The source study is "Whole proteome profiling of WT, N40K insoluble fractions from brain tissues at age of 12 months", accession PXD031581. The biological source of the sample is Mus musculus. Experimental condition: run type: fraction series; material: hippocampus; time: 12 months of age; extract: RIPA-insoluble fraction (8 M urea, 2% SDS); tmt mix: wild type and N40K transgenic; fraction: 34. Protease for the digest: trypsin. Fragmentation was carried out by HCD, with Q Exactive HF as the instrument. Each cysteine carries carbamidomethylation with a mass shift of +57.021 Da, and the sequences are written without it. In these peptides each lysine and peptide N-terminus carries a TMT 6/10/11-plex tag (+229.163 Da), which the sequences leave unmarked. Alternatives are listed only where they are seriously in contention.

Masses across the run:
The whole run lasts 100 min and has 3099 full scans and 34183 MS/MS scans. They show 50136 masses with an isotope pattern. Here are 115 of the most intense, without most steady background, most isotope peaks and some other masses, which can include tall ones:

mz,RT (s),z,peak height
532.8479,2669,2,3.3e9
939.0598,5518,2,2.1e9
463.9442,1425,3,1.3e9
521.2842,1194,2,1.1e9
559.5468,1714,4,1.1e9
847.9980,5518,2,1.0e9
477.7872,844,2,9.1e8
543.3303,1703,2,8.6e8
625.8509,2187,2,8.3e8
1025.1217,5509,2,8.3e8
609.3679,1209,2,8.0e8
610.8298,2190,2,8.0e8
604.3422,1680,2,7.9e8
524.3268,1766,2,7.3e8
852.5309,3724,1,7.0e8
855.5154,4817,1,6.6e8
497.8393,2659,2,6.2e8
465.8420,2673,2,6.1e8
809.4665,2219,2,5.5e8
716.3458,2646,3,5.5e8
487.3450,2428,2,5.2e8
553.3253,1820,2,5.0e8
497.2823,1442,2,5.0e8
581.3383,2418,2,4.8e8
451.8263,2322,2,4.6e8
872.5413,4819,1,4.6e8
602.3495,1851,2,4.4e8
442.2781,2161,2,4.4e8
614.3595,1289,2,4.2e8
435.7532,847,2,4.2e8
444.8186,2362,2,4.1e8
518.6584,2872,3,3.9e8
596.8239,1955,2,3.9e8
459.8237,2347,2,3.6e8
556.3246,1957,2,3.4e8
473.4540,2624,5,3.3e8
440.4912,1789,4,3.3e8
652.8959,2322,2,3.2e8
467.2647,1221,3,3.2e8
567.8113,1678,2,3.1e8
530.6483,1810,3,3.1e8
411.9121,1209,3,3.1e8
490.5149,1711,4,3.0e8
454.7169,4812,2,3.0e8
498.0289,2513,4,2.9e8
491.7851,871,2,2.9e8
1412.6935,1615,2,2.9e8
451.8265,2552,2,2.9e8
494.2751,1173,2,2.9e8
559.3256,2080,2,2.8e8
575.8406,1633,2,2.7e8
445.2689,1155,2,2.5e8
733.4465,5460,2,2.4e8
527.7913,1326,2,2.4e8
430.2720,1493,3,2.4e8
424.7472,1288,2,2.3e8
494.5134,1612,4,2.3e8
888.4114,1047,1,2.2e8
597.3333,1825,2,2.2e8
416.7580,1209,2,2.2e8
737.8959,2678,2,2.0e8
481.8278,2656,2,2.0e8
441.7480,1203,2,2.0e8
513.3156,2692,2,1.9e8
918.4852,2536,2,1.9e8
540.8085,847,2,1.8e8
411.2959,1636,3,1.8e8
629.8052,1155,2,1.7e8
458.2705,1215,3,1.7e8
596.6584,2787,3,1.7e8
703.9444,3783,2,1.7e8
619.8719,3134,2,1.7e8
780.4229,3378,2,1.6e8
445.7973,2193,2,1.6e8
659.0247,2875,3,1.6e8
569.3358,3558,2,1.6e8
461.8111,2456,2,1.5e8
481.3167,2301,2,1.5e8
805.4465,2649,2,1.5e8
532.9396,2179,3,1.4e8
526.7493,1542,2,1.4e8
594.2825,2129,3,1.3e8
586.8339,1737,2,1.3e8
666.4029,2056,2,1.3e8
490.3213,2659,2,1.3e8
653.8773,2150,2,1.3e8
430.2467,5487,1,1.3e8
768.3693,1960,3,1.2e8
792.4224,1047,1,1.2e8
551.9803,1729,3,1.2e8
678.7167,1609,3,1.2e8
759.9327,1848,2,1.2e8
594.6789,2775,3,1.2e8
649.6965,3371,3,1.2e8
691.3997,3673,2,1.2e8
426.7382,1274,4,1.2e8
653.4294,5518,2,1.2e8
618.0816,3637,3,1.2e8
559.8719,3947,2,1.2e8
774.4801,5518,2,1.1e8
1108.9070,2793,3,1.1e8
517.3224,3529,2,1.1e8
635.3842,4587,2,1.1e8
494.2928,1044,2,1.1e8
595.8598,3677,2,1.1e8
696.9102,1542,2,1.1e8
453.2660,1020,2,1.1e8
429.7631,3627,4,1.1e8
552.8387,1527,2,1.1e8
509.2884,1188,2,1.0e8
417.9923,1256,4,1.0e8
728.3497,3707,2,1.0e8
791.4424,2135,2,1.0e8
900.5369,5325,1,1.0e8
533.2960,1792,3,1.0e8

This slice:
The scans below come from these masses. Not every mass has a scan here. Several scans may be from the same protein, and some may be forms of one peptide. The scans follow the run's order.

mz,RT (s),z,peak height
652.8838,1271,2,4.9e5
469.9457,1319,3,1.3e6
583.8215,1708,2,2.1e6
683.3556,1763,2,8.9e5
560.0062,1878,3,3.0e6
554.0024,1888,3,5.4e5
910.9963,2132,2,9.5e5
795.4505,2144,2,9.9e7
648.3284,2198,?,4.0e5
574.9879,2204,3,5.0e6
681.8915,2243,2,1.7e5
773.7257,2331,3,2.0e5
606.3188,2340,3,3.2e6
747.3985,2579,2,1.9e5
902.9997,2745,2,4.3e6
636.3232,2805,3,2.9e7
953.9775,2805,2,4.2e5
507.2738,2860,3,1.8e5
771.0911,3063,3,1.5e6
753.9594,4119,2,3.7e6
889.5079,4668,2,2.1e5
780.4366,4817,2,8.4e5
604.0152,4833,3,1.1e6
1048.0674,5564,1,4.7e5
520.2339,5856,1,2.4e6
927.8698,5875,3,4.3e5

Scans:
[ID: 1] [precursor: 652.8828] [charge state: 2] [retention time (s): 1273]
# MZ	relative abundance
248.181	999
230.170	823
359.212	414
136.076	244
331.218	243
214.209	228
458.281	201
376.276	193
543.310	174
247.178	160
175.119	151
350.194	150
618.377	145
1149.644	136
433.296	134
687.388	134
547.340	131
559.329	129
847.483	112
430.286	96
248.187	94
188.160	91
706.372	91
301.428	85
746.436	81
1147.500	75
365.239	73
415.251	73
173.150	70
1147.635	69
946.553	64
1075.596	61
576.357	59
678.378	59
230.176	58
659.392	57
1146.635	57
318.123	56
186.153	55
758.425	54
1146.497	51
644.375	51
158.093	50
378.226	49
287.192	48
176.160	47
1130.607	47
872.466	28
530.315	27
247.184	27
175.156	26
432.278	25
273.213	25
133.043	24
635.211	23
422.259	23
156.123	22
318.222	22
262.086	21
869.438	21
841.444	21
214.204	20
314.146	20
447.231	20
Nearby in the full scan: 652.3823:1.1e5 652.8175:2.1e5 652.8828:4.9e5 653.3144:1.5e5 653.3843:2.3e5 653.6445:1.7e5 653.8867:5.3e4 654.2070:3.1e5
Ions assigned:
376.276: y1 +K
433.296: y2 +G
547.340: y3 +N
618.377: y4 +A
746.436: y5 +Q
847.483: y6 +T
946.553: y7 +V
359.212: b1 +E
458.281: b2 +V
559.329: b3 +T
687.388: b4 +Q
758.425: b5 +A
872.466: b6 +N
530.315: y3-NH3
331.218: a1
430.286: a2
659.392: a4
644.375: precursor-NH3++
314.146: int. QAN
230.170: cleaved tag
Match: EVTQANGK - high, 99%
Protein: Syntaxin-binding protein 1 (Stxbp1, O08599)

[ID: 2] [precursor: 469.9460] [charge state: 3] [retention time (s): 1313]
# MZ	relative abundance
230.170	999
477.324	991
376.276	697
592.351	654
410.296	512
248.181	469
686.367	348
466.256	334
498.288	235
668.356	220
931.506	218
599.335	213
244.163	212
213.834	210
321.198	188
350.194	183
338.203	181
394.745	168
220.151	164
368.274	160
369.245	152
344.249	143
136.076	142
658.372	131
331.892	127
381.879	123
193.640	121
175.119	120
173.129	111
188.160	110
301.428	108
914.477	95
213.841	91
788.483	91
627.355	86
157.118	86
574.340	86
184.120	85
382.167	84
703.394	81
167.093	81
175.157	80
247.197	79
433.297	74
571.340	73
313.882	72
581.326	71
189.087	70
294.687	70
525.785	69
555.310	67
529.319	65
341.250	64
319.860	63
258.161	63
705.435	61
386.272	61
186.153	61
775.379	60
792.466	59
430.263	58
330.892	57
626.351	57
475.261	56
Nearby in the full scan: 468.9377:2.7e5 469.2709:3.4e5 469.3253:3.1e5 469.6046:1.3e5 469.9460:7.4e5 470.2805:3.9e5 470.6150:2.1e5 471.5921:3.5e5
Ions assigned:
376.276: y1 +K
477.324: y2 +T
592.351: y3 +D
705.435: y4 +L
792.466: y5 +S
386.272: b1 +R
193.640: b1++
258.161: b2++ +E
703.394: b4 +TS
931.506: b6 +LD
466.256: b6++
574.340: y3-H2O
498.288: b2-NH3
599.335: b3-NH3
686.367: b4-NH3
914.477: b6-NH3
230.170: cleaved tag
Match: RETSLDTK - high, 99%
Protein: Glial fibrillary acidic protein (Gfap, P03995)

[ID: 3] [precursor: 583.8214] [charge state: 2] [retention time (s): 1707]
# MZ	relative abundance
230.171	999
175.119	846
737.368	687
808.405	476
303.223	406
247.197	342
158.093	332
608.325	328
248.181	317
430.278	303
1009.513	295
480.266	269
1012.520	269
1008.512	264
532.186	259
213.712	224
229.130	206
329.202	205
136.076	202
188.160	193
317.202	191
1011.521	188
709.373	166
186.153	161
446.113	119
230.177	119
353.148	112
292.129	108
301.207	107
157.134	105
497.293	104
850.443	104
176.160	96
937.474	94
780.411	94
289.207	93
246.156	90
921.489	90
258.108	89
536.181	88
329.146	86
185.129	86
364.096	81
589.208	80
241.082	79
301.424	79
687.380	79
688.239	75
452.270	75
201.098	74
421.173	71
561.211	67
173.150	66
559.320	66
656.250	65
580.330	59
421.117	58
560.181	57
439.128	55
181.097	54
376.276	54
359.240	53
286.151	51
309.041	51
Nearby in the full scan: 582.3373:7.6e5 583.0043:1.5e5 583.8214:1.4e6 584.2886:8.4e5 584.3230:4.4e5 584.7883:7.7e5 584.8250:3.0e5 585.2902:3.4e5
Ions assigned:
175.119: y1 +R
246.156: y2 +A
359.240: y3 +L
430.278: y4 +A
559.320: y5 +E
687.380: y6 +Q
850.443: y7 +Y
317.202: b1 +S
480.266: b2 +Y
608.325: b3 +Q
737.368: b4 +E
808.405: b5 +A
921.489: b6 +L
158.093: y1-NH3
229.130: y2-NH3
289.207: a1
452.270: a2
580.330: a3
709.373: a4
780.411: a5
157.134: int. AL-CO
185.129: int. AL
258.108: int. QE
292.129: int. YQ
329.146: int. QEA
421.173: int. YQE
136.076: immonium Y
230.171: cleaved tag
Match: SYQEALAR - high, 99%
Protein: Glial fibrillary acidic protein (Gfap, P03995)

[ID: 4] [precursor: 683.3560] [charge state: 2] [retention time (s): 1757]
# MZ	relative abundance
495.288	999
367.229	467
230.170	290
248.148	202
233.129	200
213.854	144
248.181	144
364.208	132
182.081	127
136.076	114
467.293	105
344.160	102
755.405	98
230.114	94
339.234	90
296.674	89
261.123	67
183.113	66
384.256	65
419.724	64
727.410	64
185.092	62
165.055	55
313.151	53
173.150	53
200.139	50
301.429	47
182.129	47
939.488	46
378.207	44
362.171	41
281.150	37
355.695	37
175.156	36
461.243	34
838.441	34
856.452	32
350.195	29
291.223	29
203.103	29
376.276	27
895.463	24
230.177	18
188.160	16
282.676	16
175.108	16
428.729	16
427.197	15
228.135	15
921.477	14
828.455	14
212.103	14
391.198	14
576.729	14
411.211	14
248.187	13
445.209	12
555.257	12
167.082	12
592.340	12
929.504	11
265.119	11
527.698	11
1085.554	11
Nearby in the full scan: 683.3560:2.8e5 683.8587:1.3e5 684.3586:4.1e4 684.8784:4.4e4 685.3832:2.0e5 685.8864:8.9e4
Ions assigned:
182.081: y1 +Y
281.150: y2 +V
367.229: b1 +H
495.288: b2 +Q
592.340: b3 +P
755.405: b4 +Y
378.207: b4++
856.452: b5 +T
428.729: b5++
1085.554: b7 +TQ
391.198: y3-H2O
838.441: b5-H2O
419.724: b5-H2O++
939.488: b6-H2O
339.234: a1
467.293: a2
727.410: a4
828.455: a5
175.108: int. TT-CO
185.092: int. TT-H2O
200.139: int. QV-CO
203.103: int. TT
212.103: int. TQ-H2O
228.135: int. QV
230.114: int. TQ
233.129: int. PY-CO
261.123: int. PY
265.119: int. YT
344.160: int. PYT-H2O
362.171: int. PYT
136.076: immonium Y
230.170: cleaved tag
Match: HQPYTTQVY - high, 99%
Protein: IgLON family member 5 (Iglon5, Q8HW98)

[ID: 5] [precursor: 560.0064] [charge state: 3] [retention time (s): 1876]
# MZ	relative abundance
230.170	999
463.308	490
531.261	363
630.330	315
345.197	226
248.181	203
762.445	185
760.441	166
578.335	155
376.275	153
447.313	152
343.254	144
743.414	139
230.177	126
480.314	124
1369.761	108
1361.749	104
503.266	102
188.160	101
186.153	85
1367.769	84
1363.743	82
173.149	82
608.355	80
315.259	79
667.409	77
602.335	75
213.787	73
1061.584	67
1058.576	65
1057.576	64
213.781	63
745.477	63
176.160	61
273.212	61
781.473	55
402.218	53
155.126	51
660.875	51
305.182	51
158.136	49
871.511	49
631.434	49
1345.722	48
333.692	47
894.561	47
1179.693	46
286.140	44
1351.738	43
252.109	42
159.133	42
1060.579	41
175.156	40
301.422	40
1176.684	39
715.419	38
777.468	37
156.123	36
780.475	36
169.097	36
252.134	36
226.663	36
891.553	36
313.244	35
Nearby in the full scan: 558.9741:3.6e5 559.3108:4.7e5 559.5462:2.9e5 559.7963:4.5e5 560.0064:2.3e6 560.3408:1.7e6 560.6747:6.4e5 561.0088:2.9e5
Ions assigned:
376.275: y1 +K
463.308: y2 +S
578.335: y3 +D
667.409: y8++
345.197: b1 +D
402.218: b2 +G
531.261: b3 +E
630.330: b4 +V
743.414: b5 +I
608.355: b7++ +KD
503.266: a3
602.335: a4
715.419: a5
286.140: int. GEV
230.170: cleaved tag
Match: DGEVIKDSK - high, 99%
Protein: Glial fibrillary acidic protein (Gfap, P03995)

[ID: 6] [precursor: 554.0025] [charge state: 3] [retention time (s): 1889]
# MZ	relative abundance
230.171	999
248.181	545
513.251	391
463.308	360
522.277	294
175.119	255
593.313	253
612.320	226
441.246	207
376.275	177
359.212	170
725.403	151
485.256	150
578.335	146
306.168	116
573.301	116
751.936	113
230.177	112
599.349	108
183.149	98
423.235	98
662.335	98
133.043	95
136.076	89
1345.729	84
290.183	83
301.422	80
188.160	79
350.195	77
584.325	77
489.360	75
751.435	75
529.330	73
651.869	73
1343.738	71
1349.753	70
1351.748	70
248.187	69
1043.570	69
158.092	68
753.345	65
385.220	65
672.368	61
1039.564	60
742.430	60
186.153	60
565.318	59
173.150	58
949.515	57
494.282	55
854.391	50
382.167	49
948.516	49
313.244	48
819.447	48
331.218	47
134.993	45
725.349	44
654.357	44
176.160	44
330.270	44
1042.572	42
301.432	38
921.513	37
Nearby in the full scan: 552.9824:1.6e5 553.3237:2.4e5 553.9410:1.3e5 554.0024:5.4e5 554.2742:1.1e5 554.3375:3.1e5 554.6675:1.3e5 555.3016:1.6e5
Relative to scan 5, this peptide measures about 18.01 Da lighter. Recurring here: that scan's y1, y2 and y3. Moved by the same mass, divided by the ion's charge: that scan's b3 to 513.251, b4 to 612.320, b5 to 725.403, b7++ to 599.349.
Ions assigned:
376.275: y1 +K
463.308: y2 +S
578.335: y3 +D
513.251: b3 +D[Dehydrated]GE
612.320: b4 +V
725.403: b5 +I
599.349: b7++ +KD
485.256: a3
584.325: a4
230.171: cleaved tag
Match: D[Dehydrated]GEVIKDSK - medium, 75%; alternatively DGE[Dehydrated]VIKDSK - very low, 15%
The site of the modification is ambiguous.
Protein: Glial fibrillary acidic protein (Gfap, P03995)

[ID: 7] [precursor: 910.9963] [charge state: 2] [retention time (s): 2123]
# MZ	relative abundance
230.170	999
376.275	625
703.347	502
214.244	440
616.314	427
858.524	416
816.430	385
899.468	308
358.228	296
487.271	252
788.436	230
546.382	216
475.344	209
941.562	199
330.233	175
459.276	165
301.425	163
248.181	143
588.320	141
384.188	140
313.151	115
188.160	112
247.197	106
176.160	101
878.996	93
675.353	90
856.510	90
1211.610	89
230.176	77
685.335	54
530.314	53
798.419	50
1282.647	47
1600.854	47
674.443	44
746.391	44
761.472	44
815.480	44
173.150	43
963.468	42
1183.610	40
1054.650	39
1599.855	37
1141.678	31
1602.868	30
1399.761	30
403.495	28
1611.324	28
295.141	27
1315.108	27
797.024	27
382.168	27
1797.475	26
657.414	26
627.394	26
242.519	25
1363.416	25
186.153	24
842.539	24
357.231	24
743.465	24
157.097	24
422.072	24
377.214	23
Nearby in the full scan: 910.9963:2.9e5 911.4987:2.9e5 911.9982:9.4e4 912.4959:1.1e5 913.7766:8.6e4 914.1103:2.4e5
Ions assigned:
376.275: y1 +K
475.344: y2 +V
546.382: y3 +A
674.443: y4 +Q
761.472: y5 +S
858.524: y6 +P
358.228: b1 +Q
487.271: b2 +E
616.314: b3 +E
703.347: b4 +S
816.430: b5 +L
963.468: b6 +M[Oxidation]
657.414: y4-NH3
743.465: y5-H2O
941.562: y7-CH4SO
1054.650: y8-CH4SO
1141.678: y9-CH4SO
1399.761: y11-CH4SO
685.335: b4-H2O
798.419: b5-H2O
899.468: b6-CH4SO
1211.610: b9-CH4SO
1282.647: b10-CH4SO
330.233: a1
459.276: a2
588.320: a3
675.353: a4
788.436: a5
878.996: precursor-CH4SO++
295.141: int. PSQ-H2O
313.151: int. PSQ
384.188: int. PSQA
230.170: cleaved tag
Match: QEESLM[Oxidation]PSQAVK - high, 99%
Protein: EH domain-containing protein 1 (Ehd1, Q9WVK4)

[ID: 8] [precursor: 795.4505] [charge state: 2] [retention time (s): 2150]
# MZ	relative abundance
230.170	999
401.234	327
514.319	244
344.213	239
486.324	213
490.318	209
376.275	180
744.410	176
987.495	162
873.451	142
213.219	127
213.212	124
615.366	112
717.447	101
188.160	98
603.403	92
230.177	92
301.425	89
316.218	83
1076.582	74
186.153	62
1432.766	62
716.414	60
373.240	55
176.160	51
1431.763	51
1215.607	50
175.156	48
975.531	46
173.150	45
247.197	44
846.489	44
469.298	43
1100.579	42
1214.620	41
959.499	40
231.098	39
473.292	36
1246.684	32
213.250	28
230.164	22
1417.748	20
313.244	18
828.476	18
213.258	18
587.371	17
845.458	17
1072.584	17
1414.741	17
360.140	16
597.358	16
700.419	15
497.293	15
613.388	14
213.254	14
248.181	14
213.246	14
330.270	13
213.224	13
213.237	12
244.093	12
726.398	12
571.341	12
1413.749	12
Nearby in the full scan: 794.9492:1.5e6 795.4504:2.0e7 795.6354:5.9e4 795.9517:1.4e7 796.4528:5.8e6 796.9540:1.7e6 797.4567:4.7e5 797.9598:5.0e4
Ions assigned:
376.275: y1 +K
490.318: y2 +N
603.403: y3 +L
717.447: y4 +N
846.489: y5 +E
975.531: y6 +E
1076.582: y7 +T
1246.684: y9 +GI
344.213: b1 +N
401.234: b2 +G
514.319: b3 +I
615.366: b4 +T
744.410: b5 +E
873.451: b6 +E
987.495: b7 +N
1100.579: b8 +L
1214.620: b9 +N
473.292: y2-NH3
700.419: y4-NH3
828.476: y5-H2O
497.293: b3-NH3
597.358: b4-H2O
726.398: b5-H2O
316.218: a1
373.240: a2
486.324: a3
587.371: a4
716.414: a5
845.458: a6
959.499: a7
1072.584: a8
231.098: int. TE
244.093: int. EN
360.140: int. TEE
230.170: cleaved tag
Match: NGITEENLNK - high, 99%
Protein: Syntaxin-binding protein 1 (Stxbp1, O08599)

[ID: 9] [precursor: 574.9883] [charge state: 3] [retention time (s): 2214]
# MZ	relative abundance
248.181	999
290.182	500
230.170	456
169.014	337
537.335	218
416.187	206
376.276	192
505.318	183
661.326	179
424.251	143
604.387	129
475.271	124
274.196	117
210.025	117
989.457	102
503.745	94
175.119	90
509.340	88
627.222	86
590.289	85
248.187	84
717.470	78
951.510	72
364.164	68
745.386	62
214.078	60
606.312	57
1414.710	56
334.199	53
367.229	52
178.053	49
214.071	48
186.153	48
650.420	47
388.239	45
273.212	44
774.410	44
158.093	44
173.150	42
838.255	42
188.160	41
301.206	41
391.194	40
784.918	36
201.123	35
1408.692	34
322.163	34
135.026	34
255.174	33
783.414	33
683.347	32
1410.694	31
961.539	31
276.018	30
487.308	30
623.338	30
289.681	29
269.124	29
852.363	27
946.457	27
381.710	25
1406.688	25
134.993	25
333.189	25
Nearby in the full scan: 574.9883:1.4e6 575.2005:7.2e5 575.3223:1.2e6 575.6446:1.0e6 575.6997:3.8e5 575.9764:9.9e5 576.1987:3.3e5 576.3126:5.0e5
Ions assigned:
376.276: y1 +K
505.318: y2 +E
604.387: y3 +V
717.470: y4 +L
961.539: y6 +ED
301.206: b1 +A
388.239: b2 +S
475.271: b3 +S
606.312: b4 +M
381.710: b5++ +R
503.745: b7++ +ED
487.308: y2-H2O
745.386: b5-NH3
989.457: b7-NH3
273.212: a1
230.170: cleaved tag
Match: ASSMREDLVEK - high, 99%
Protein: Pericentriolar material 1 protein (Pcm1, Q9R0L6)

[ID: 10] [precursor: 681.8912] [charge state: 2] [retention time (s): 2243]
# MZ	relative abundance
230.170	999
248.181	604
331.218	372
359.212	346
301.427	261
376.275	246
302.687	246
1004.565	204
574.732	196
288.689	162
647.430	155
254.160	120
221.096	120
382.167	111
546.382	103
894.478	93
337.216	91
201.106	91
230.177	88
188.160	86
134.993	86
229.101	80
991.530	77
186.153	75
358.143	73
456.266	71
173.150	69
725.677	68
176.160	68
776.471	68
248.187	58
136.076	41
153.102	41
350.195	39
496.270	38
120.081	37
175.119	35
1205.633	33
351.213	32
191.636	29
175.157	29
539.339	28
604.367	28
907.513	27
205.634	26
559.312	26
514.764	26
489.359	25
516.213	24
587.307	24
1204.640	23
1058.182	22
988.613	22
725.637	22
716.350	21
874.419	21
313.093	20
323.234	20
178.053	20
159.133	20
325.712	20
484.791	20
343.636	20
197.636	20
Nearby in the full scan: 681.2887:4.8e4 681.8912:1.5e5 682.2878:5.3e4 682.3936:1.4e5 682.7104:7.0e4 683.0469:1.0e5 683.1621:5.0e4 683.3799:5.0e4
Ions assigned:
376.275: y1 +K
489.359: y2 +I
546.382: y3 +G
647.430: y4 +T
776.471: y5 +Q[Deamidated]
907.513: y6 +M
1004.565: y7 +P
359.212: b1 +E
456.266: b2 +P
587.307: b3 +M
716.350: b4 +Q[Deamidated]
874.419: b6 +TG
331.218: a1
559.312: a3
358.143: int. PMQ[Deamidated]
516.213: int. PMQ[Deamidated]TG
230.170: cleaved tag
Match: EPMQ[Deamidated]TGIK - fairly high, 95%
Protein: ATP synthase F(1) complex subunit alpha, mitochondrial (Atp5f1a, Q03265)

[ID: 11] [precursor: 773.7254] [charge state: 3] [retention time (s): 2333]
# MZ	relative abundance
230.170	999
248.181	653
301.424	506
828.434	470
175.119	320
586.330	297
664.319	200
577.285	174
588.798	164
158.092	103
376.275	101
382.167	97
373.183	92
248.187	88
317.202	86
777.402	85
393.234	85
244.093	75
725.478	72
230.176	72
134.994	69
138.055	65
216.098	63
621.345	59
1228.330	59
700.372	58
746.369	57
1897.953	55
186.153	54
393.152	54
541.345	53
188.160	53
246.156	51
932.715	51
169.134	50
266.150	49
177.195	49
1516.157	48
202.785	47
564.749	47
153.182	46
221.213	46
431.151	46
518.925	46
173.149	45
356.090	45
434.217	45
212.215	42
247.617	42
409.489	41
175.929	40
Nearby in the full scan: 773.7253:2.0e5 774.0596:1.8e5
Ions assigned:
175.119: y1 +R
586.330: y5
700.372: y6 +N
828.434: y7 +Q
317.202: b1 +S
577.285: b3 +ME
664.319: b4 +S
777.402: b5 +L
588.798: b8++ +RQD
746.369: b11++ +SLN[Deamidated]
158.092: y1-NH3
373.183: y3-NH3
230.170: cleaved tag
Match: SMESLRQDSLN[Deamidated]QNPVSQR - fairly high, 90%
Protein: Glutamate receptor ionotropic, NMDA 2A (Grin2a, P35436)

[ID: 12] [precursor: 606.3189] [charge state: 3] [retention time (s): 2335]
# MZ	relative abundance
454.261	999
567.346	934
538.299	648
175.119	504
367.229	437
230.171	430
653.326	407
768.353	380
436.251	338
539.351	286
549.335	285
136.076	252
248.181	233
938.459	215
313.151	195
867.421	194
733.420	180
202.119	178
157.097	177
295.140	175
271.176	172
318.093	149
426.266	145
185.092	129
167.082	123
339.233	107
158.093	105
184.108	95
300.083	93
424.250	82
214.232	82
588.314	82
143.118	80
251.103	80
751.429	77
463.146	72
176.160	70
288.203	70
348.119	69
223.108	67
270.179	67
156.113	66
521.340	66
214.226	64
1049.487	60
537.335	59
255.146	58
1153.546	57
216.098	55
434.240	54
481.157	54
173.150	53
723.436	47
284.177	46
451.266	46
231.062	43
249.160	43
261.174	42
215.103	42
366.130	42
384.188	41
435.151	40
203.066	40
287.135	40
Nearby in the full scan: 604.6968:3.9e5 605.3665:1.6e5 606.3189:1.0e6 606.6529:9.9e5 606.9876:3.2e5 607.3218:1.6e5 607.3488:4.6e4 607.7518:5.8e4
Ions assigned:
175.119: y1 +R
288.203: y2 +L
451.266: y3 +Y
538.299: y4 +S
653.326: y5 +D
768.353: y6 +N[Deamidated]
867.421: y7 +V
938.459: y8 +A
1153.546: y10 +SQ
367.229: b1 +H
454.261: b2 +S
567.346: b3 +L
284.177: b3++
751.429: b5 +PS
158.093: y1-NH3
271.176: y2-NH3
434.240: y3-NH3
1049.487: y9-NH3
436.251: b2-H2O
549.335: b3-H2O
733.420: b5-H2O
339.233: a1
426.266: a2
539.351: a3
723.436: a5
157.097: int. PS-CO
167.082: int. PS-H2O
185.092: int. PS
203.066: int. DS
215.103: int. VN[Deamidated]
216.098: int. SQ
223.108: int. SY-CO
231.062: int. N[Deamidated]D
251.103: int. SY
287.135: int. SQA
295.140: int. PSQ-H2O
300.083: int. N[Deamidated]DS-H2O
313.151: int. PSQ
318.093: int. N[Deamidated]DS
348.119: int. DSY-H2O
366.130: int. DSY
384.188: int. PSQA
481.157: int. N[Deamidated]DSY
136.076: immonium Y
230.171: cleaved tag
Match: HSLPSQAVN[Deamidated]DSYLR - high, 99%
Protein: Glutamate receptor ionotropic, NMDA 2A (Grin2a, P35436)

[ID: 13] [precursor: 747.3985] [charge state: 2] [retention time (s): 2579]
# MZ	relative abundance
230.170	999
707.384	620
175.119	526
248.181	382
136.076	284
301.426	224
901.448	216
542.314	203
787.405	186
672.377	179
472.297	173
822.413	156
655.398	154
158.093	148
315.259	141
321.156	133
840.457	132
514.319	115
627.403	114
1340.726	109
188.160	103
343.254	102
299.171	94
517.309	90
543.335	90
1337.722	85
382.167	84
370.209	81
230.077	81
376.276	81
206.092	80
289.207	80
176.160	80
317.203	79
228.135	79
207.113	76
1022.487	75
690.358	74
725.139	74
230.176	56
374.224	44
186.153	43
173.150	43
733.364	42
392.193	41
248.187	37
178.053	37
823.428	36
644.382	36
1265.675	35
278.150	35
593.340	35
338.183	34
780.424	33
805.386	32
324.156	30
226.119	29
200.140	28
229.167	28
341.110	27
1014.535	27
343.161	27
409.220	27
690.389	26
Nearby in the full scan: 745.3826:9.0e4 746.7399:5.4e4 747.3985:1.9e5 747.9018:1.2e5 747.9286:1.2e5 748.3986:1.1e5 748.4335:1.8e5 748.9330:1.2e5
Ions assigned:
175.119: y1 +R
338.183: y2 +Y
409.220: y3 +A
593.340: y5 +LA
707.384: y6 +N
822.413: y7 +N[Deamidated]
1022.487: y9 +AE
343.254: b1 +L
472.297: b2 +E
543.335: b3 +A
672.377: b4 +E
787.405: b5 +N[Deamidated]
901.448: b6 +N
1014.535: b7 +L
158.093: y1-NH3
321.156: y2-NH3
392.193: y3-NH3
690.358: y6-NH3
805.386: y7-NH3
315.259: a1
644.382: a4
200.140: int. NL-CO
228.135: int. NL
230.077: int. N[Deamidated]N
299.171: int. NLA
343.161: int. N[Deamidated]NL
370.209: int. NLAA
136.076: immonium Y
230.170: cleaved tag
Match: LEAEN[Deamidated]NLAAYR - high, 99%
Protein: Glial fibrillary acidic protein (Gfap, P03995)

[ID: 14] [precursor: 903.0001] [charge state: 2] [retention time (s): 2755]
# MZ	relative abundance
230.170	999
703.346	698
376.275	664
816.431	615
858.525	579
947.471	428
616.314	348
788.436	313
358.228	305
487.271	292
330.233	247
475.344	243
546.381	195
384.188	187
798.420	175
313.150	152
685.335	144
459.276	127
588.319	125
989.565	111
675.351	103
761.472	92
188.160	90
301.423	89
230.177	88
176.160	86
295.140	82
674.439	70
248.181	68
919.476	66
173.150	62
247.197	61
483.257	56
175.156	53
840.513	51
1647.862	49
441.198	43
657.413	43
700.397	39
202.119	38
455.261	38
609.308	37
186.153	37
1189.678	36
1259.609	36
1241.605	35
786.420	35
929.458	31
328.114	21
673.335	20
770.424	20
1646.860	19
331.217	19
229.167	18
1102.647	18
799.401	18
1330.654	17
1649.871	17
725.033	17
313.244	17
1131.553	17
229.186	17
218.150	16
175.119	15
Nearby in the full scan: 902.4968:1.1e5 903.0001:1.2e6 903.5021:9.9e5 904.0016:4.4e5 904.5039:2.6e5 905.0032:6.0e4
Relative to scan 7, the neutral mass is about 15.99 Da lighter. The peaks in common include that scan's b4, b5, y1, y2, y3, y4, y5 and y6. Moved by the same mass: that scan's b6 to 947.471.
Ions assigned:
376.275: y1 +K
475.344: y2 +V
546.381: y3 +A
674.439: y4 +Q
761.472: y5 +S
858.525: y6 +P
989.565: y7 +M
1102.647: y8 +L
1189.678: y9 +S
358.228: b1 +Q
487.271: b2 +E
616.314: b3 +E
703.346: b4 +S
816.431: b5 +L
947.471: b6 +M
1131.553: b8 +PS
1259.609: b9 +Q
1330.654: b10 +A
657.413: y4-NH3
840.513: y6-H2O
685.335: b4-H2O
798.420: b5-H2O
799.401: b5-NH3
929.458: b6-H2O
1241.605: b9-H2O
330.233: a1
459.276: a2
588.319: a3
675.351: a4
788.436: a5
919.476: a6
295.140: int. PSQ-H2O
313.150: int. PSQ
384.188: int. PSQA
483.257: int. PSQAV
230.170: cleaved tag
Match: QEESLMPSQAVK - high, 99%
Protein: EH domain-containing protein 1 (Ehd1, Q9WVK4)

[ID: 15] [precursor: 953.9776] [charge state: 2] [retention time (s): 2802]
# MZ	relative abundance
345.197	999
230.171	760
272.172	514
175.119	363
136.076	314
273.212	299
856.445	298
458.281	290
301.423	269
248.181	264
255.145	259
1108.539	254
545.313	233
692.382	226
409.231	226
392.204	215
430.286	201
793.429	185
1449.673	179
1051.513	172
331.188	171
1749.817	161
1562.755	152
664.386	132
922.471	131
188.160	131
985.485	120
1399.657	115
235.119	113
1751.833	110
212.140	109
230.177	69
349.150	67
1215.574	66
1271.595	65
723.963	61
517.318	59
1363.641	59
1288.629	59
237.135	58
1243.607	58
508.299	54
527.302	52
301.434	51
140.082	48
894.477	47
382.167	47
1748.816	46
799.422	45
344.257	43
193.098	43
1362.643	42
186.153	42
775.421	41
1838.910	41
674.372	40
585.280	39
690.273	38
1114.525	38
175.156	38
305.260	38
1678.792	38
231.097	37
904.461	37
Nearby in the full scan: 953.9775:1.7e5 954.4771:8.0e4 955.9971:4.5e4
Ions assigned:
175.119: y1 +R
272.172: y2 +P
409.231: y3 +H
508.299: y4 +V
799.422: y6 +YQ
856.445: y7 +G
985.485: y8 +E
1114.525: y9 +E
1215.574: y10 +T
1362.643: y11 +F
1449.673: y12 +S
1562.755: y13 +L
345.197: b1 +D
458.281: b2 +L
545.313: b3 +S
692.382: b4 +F
793.429: b5 +T
922.471: b6 +E
1051.513: b7 +E
1108.539: b8 +G
1271.595: b9 +Y
1399.657: b10 +Q
255.145: y2-NH3
392.204: y3-NH3
527.302: b3-H2O
674.372: b4-H2O
775.421: b5-H2O
904.461: b6-H2O
430.286: a2
517.318: a3
664.386: a4
894.477: a6
1243.607: a9
231.097: int. TE
235.119: int. HP
237.135: int. VH
349.150: int. GYQ
136.076: immonium Y
230.171: cleaved tag
1363.641: y11 isotope
Match: DLSFTEEGYQVHPR - high, 99%
Protein: Glutamate receptor ionotropic, NMDA 2A (Grin2a, P35436)

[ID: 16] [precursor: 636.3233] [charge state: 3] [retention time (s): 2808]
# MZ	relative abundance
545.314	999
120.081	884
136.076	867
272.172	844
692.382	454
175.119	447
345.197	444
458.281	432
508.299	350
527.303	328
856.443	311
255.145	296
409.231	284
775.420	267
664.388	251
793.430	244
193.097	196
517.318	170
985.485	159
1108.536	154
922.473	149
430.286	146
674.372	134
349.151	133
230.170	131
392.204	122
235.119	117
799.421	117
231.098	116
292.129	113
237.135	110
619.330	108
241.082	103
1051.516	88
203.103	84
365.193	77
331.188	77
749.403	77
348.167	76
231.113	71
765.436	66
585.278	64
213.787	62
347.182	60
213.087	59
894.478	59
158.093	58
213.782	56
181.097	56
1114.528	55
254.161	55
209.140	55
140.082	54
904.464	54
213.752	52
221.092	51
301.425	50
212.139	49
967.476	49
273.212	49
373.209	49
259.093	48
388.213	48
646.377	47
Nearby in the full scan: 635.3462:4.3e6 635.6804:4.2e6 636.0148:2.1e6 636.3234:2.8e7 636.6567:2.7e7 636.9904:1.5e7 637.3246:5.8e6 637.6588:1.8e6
The same neutral mass as scan 15, at another charge and at about the same time. The peaks in common include scan 15's y1, y2, y3, y4, y6, y7, y8 and y9.
Ions assigned:
175.119: y1 +R
272.172: y2 +P
409.231: y3 +H
508.299: y4 +V
799.421: y6 +YQ
856.443: y7 +G
985.485: y8 +E
1114.528: y9 +E
345.197: b1 +D
458.281: b2 +L
545.314: b3 +S
692.382: b4 +F
793.430: b5 +T
922.473: b6 +E
1051.516: b7 +E
1108.536: b8 +G
158.093: y1-NH3
254.161: y2-H2O
255.145: y2-NH3
392.204: y3-NH3
619.330: y5-NH3
967.476: y8-H2O
527.303: b3-H2O
674.372: b4-H2O
775.420: b5-H2O
904.464: b6-H2O
430.286: a2
517.318: a3
664.388: a4
765.436: a5
894.478: a6
193.097: int. GY-CO
203.103: int. TE-CO
209.140: int. VH-CO
213.087: int. TE-H2O
221.092: int. GY
231.098: int. TE
235.119: int. HP
237.135: int. VH
241.082: int. EE-H2O
259.093: int. EE
292.129: int. YQ
349.151: int. GYQ
365.193: int. QVH
120.081: immonium F
136.076: immonium Y
230.170: cleaved tag
Match: DLSFTEEGYQVHPR - high, 99%
Protein: Glutamate receptor ionotropic, NMDA 2A (Grin2a, P35436)

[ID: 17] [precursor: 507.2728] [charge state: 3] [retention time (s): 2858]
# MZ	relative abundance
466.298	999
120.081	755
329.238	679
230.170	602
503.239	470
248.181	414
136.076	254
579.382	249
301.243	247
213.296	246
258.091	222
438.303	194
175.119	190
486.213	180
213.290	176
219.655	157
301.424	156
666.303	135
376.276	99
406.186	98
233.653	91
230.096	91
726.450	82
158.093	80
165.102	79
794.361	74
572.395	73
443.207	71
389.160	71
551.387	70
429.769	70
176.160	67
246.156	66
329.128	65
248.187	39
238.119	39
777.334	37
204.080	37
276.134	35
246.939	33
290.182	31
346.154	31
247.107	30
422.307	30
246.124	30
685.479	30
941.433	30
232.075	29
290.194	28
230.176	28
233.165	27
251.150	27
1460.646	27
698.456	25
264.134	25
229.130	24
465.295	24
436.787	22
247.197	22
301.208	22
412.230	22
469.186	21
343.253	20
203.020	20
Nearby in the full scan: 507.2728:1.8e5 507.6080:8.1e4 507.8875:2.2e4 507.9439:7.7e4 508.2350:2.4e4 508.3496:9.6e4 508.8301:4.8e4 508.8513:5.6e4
Ions assigned:
175.119: y1 +R
246.156: y2 +A
406.186: y3 +C
503.239: y4 +P
666.303: y5 +Y
794.361: y6 +Q
941.433: y7 +F
329.238: b1 +V
466.298: b2 +H
233.653: b2++
579.382: b3 +L
290.194: b3++
726.450: b4 +F
158.093: y1-NH3
229.130: y2-NH3
389.160: y3-NH3
486.213: y4-NH3
777.334: y6-NH3
301.243: a1
438.303: a2
551.387: a3
698.456: a4
204.080: int. CA-CO
230.096: int. PC-CO
232.075: int. CA
251.150: int. HL
258.091: int. PC
276.134: int. FQ
329.128: int. PCA
120.081: immonium F
136.076: immonium Y
230.170: cleaved tag
Match: VHLFQYPCAR - high, 99%
Protein: Echinoderm microtubule-associated protein-like 3 (Eml3, Q8VC03)

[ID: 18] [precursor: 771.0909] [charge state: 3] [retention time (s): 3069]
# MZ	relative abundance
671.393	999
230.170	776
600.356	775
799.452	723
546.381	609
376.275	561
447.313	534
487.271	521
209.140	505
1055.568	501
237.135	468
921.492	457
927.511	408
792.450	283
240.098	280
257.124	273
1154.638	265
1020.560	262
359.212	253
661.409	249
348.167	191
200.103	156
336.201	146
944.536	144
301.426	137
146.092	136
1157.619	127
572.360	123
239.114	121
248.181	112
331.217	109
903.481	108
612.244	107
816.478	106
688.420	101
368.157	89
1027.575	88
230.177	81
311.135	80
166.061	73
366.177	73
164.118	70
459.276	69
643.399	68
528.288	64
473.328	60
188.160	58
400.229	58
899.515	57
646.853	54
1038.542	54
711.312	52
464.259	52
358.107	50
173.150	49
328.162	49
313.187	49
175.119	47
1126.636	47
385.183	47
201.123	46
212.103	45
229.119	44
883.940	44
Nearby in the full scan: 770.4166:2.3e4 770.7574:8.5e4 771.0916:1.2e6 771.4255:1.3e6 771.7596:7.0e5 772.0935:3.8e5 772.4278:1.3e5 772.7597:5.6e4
Ions assigned:
376.275: y1 +K
447.313: y2 +A
546.381: y3 +V
661.409: y4 +D
792.450: y5 +M
921.492: y6 +E
1020.560: y7 +V
1157.619: y8 +H
359.212: b1 +E
487.271: b2 +Q
600.356: b3 +L
671.393: b4 +A
799.452: b5 +Q
927.511: b6 +Q
1055.568: b7 +Q
1154.638: b8 +V
643.399: y4-H2O
903.481: y6-H2O
1038.542: b7-NH3
331.217: a1
459.276: a2
572.360: a3
899.515: a6
1027.575: a7
1126.636: a8
200.103: int. AQ
201.123: int. VE-CO
209.140: int. VH-CO
229.119: int. VE
237.135: int. VH
257.124: int. QQ
313.187: int. QLA
328.162: int. AQQ
336.201: int. VHV
348.167: int. HVE-H2O
366.177: int. HVE
385.183: int. QQQ
464.259: int. QVHV
230.170: cleaved tag
Match: EQLAQQQVHVEMDVAK - high, 99%
Protein: Glial fibrillary acidic protein (Gfap, P03995)

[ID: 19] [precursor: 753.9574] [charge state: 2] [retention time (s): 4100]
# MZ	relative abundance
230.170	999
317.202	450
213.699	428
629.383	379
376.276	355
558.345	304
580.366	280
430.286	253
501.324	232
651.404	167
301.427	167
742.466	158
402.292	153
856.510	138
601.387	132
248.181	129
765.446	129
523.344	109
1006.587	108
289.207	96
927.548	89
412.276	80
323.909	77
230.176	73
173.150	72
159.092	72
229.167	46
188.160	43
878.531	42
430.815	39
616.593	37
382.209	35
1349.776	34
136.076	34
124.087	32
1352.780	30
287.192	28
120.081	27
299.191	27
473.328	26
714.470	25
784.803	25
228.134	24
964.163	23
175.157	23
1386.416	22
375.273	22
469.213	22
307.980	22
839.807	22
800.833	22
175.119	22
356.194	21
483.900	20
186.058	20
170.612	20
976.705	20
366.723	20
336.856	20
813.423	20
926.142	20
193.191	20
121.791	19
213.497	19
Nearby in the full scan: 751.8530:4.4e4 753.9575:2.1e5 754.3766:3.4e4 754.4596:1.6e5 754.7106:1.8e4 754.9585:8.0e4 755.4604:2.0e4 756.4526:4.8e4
Ions assigned:
376.276: y1 +K
523.344: y2 +F
580.366: y3 +G
651.404: y4 +A
765.446: y5 +N
878.531: y6 +L
1006.587: y8 +GA
317.202: b1 +S
430.286: b2 +L
501.324: b3 +A
558.345: b4 +G
629.383: b5 +A
742.466: b6 +L
856.510: b7 +N
927.548: b8 +A
412.276: b2-H2O
289.207: a1
402.292: a2
473.328: a3
601.387: a5
714.470: a6
228.134: int. LN
356.194: int. GALN
120.081: immonium F
230.170: cleaved tag
Match: SLAGALNAGFK - high, 99%
Protein: Glial fibrillary acidic protein (Gfap, P03995)

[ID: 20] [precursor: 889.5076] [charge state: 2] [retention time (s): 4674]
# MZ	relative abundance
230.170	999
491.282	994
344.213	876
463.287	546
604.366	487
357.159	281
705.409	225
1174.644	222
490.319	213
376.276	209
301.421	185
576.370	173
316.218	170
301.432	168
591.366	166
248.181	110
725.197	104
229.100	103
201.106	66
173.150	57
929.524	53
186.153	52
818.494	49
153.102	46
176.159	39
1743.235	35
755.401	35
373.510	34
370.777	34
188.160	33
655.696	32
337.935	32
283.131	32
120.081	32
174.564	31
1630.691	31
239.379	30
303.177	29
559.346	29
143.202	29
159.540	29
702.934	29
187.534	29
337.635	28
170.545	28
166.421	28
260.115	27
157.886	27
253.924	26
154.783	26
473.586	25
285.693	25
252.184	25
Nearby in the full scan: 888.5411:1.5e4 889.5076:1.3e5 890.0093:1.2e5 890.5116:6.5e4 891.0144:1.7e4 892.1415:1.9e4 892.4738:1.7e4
Ions assigned:
376.276: y1 +K
490.319: y2 +N
591.366: y3 +T
705.409: y4 +N
818.494: y5 +I
1174.644: y8 +PMQ
344.213: b1 +N
491.282: b2 +F
604.366: b3 +L
929.524: y6-NH3
316.218: a1
463.287: a2
576.370: a3
201.106: int. PM-CO
229.100: int. PM
357.159: int. PMQ
120.081: immonium F
230.170: cleaved tag
Match: NFLPMQINTNK - high, 99%
Protein: Pericentriolar material 1 protein (Pcm1, Q9R0L6)

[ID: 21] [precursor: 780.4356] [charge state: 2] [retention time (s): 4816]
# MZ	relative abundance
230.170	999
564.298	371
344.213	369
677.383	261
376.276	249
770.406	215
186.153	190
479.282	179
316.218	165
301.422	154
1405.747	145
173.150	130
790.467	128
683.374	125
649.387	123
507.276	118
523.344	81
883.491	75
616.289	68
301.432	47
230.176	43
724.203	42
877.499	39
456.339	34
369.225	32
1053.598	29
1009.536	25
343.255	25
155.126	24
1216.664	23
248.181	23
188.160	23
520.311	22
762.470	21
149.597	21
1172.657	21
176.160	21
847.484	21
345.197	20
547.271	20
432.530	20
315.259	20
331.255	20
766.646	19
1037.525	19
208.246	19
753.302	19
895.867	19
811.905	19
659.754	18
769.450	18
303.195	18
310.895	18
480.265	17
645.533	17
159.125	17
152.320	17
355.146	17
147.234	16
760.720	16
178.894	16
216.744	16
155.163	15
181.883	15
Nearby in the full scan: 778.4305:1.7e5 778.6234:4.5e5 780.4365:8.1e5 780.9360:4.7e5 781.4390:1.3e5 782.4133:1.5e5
Ions assigned:
376.276: y1 +K
523.344: y2 +F
683.374: y3 +C
770.406: y4 +S
883.491: y5 +L
1053.598: y7 +GL
1216.664: y8 +Y
344.213: b1 +N
507.276: b2 +Y
564.298: b3 +G
677.383: b4 +L
790.467: b5 +L
877.499: b6 +S
1037.525: b7 +C
547.271: b3-NH3
316.218: a1
479.282: a2
649.387: a4
762.470: a5
1009.536: a7
230.170: cleaved tag
Match: NYGLLSCFK - high, 99%
Protein: Somatotropin (Gh1, P06880)

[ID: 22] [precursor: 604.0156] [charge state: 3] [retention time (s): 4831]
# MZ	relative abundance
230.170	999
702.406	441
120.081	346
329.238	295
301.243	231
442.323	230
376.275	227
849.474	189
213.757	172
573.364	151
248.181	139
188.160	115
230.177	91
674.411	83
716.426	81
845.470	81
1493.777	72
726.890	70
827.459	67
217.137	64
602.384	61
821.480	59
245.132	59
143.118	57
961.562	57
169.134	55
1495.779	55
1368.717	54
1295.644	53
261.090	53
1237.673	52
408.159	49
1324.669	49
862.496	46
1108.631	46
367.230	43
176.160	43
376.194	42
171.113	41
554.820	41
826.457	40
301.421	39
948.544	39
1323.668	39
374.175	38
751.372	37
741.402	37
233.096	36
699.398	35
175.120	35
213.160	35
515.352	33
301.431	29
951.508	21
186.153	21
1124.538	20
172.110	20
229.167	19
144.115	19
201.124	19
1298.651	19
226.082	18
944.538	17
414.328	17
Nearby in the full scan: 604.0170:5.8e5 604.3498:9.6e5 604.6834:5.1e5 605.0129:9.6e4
Ions assigned:
376.275: y1 +K
367.230: y4++ +NSR
862.496: y5 +E
961.562: y6 +V
1108.631: y7 +F
554.820: y7++
1237.673: y8 +E
1368.717: y9 +M
741.402: y10++ +L
329.238: b1 +V
442.323: b2 +L
573.364: b3 +M
702.406: b4 +E
849.474: b5 +F
948.544: b6 +V
515.352: y2-NH3
602.384: y3-NH3
716.426: y4-NH3
845.470: y5-NH3
944.538: y6-NH3
301.243: a1
414.328: a2
674.411: a4
821.480: a5
217.137: int. LM-CO
233.096: int. ME-CO
245.132: int. LM
261.090: int. ME
374.175: int. LME
408.159: int. MEF
120.081: immonium F
230.170: cleaved tag
Match: VLMEFVENSRK - high, 99%
Protein: Choline transporter-like protein 1 (Slc44a1, Q6X893)

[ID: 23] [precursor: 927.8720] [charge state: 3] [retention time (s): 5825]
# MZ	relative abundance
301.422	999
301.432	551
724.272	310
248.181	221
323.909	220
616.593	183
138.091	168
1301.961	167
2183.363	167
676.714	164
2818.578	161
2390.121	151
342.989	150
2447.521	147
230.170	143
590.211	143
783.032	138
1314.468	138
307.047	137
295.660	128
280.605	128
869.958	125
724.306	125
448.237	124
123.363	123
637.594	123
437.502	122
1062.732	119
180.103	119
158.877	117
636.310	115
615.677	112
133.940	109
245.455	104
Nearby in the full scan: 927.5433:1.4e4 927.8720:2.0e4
Ions assigned: -
Match: unassigned

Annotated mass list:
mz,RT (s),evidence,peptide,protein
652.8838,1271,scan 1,EVTQANGK,Stxbp1
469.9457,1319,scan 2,RETSLDTK,Gfap
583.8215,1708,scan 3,SYQEALAR,Gfap
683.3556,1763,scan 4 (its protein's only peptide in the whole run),HQPYTTQVY,Iglon5 (rests on one peptide)
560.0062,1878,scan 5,DGEVIKDSK,Gfap
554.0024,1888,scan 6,D[Dehydrated]GEVIKDSK (site uncertain),Gfap
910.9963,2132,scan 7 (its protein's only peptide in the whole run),QEESLM[Oxidation]PSQAVK,Ehd1 (rests on one peptide)
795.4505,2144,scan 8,NGITEENLNK,Stxbp1
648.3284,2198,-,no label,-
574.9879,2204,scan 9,ASSMREDLVEK,Pcm1
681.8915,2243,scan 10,EPMQ[Deamidated]TGIK,Atp5f1a
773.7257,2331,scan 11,SMESLRQDSLN[Deamidated]QNPVSQR,Grin2a
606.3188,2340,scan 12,HSLPSQAVN[Deamidated]DSYLR,Grin2a
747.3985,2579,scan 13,LEAEN[Deamidated]NLAAYR,Gfap
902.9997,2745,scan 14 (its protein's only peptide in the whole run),QEESLMPSQAVK,Ehd1 (rests on one peptide)
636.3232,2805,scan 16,DLSFTEEGYQVHPR,Grin2a
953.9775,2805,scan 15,DLSFTEEGYQVHPR,Grin2a
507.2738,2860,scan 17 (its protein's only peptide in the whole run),VHLFQYPCAR,Eml3 (rests on one peptide)
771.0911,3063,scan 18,EQLAQQQVHVEMDVAK,Gfap
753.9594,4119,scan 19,SLAGALNAGFK,Gfap
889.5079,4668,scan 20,NFLPMQINTNK,Pcm1
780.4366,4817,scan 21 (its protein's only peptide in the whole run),NYGLLSCFK,Gh1 (rests on one peptide)
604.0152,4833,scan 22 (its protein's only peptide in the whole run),VLMEFVENSRK,Slc44a1 (rests on one peptide)
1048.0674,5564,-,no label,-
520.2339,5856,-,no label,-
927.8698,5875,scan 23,no label,-

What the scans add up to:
- Scans 1 and 8: 2 peptides of Syntaxin-binding protein 1 (Stxbp1, O08599). These scans cover residues 416-425 and 555-562 of its 594 residues.
- Scans 2, 3, 5, 6, 13, 18 and 19: 6 peptides of Glial fibrillary acidic protein (Gfap, P03995). These scans cover residues 50-60, 160-170, 210-225, 320-327, 387-394 and 414-422 of its 430 residues.
- Scans 9 and 20: 2 peptides of Pericentriolar material 1 protein (Pcm1, Q9R0L6). These scans cover residues 142-152 and 219-229 of its 2025 residues.
- Scans 11, 12, 15 and 16: 3 peptides of Glutamate receptor ionotropic, NMDA 2A (Grin2a, P35436). These scans cover residues 347-360, 1017-1034 and 1389-1402 of its 1464 residues.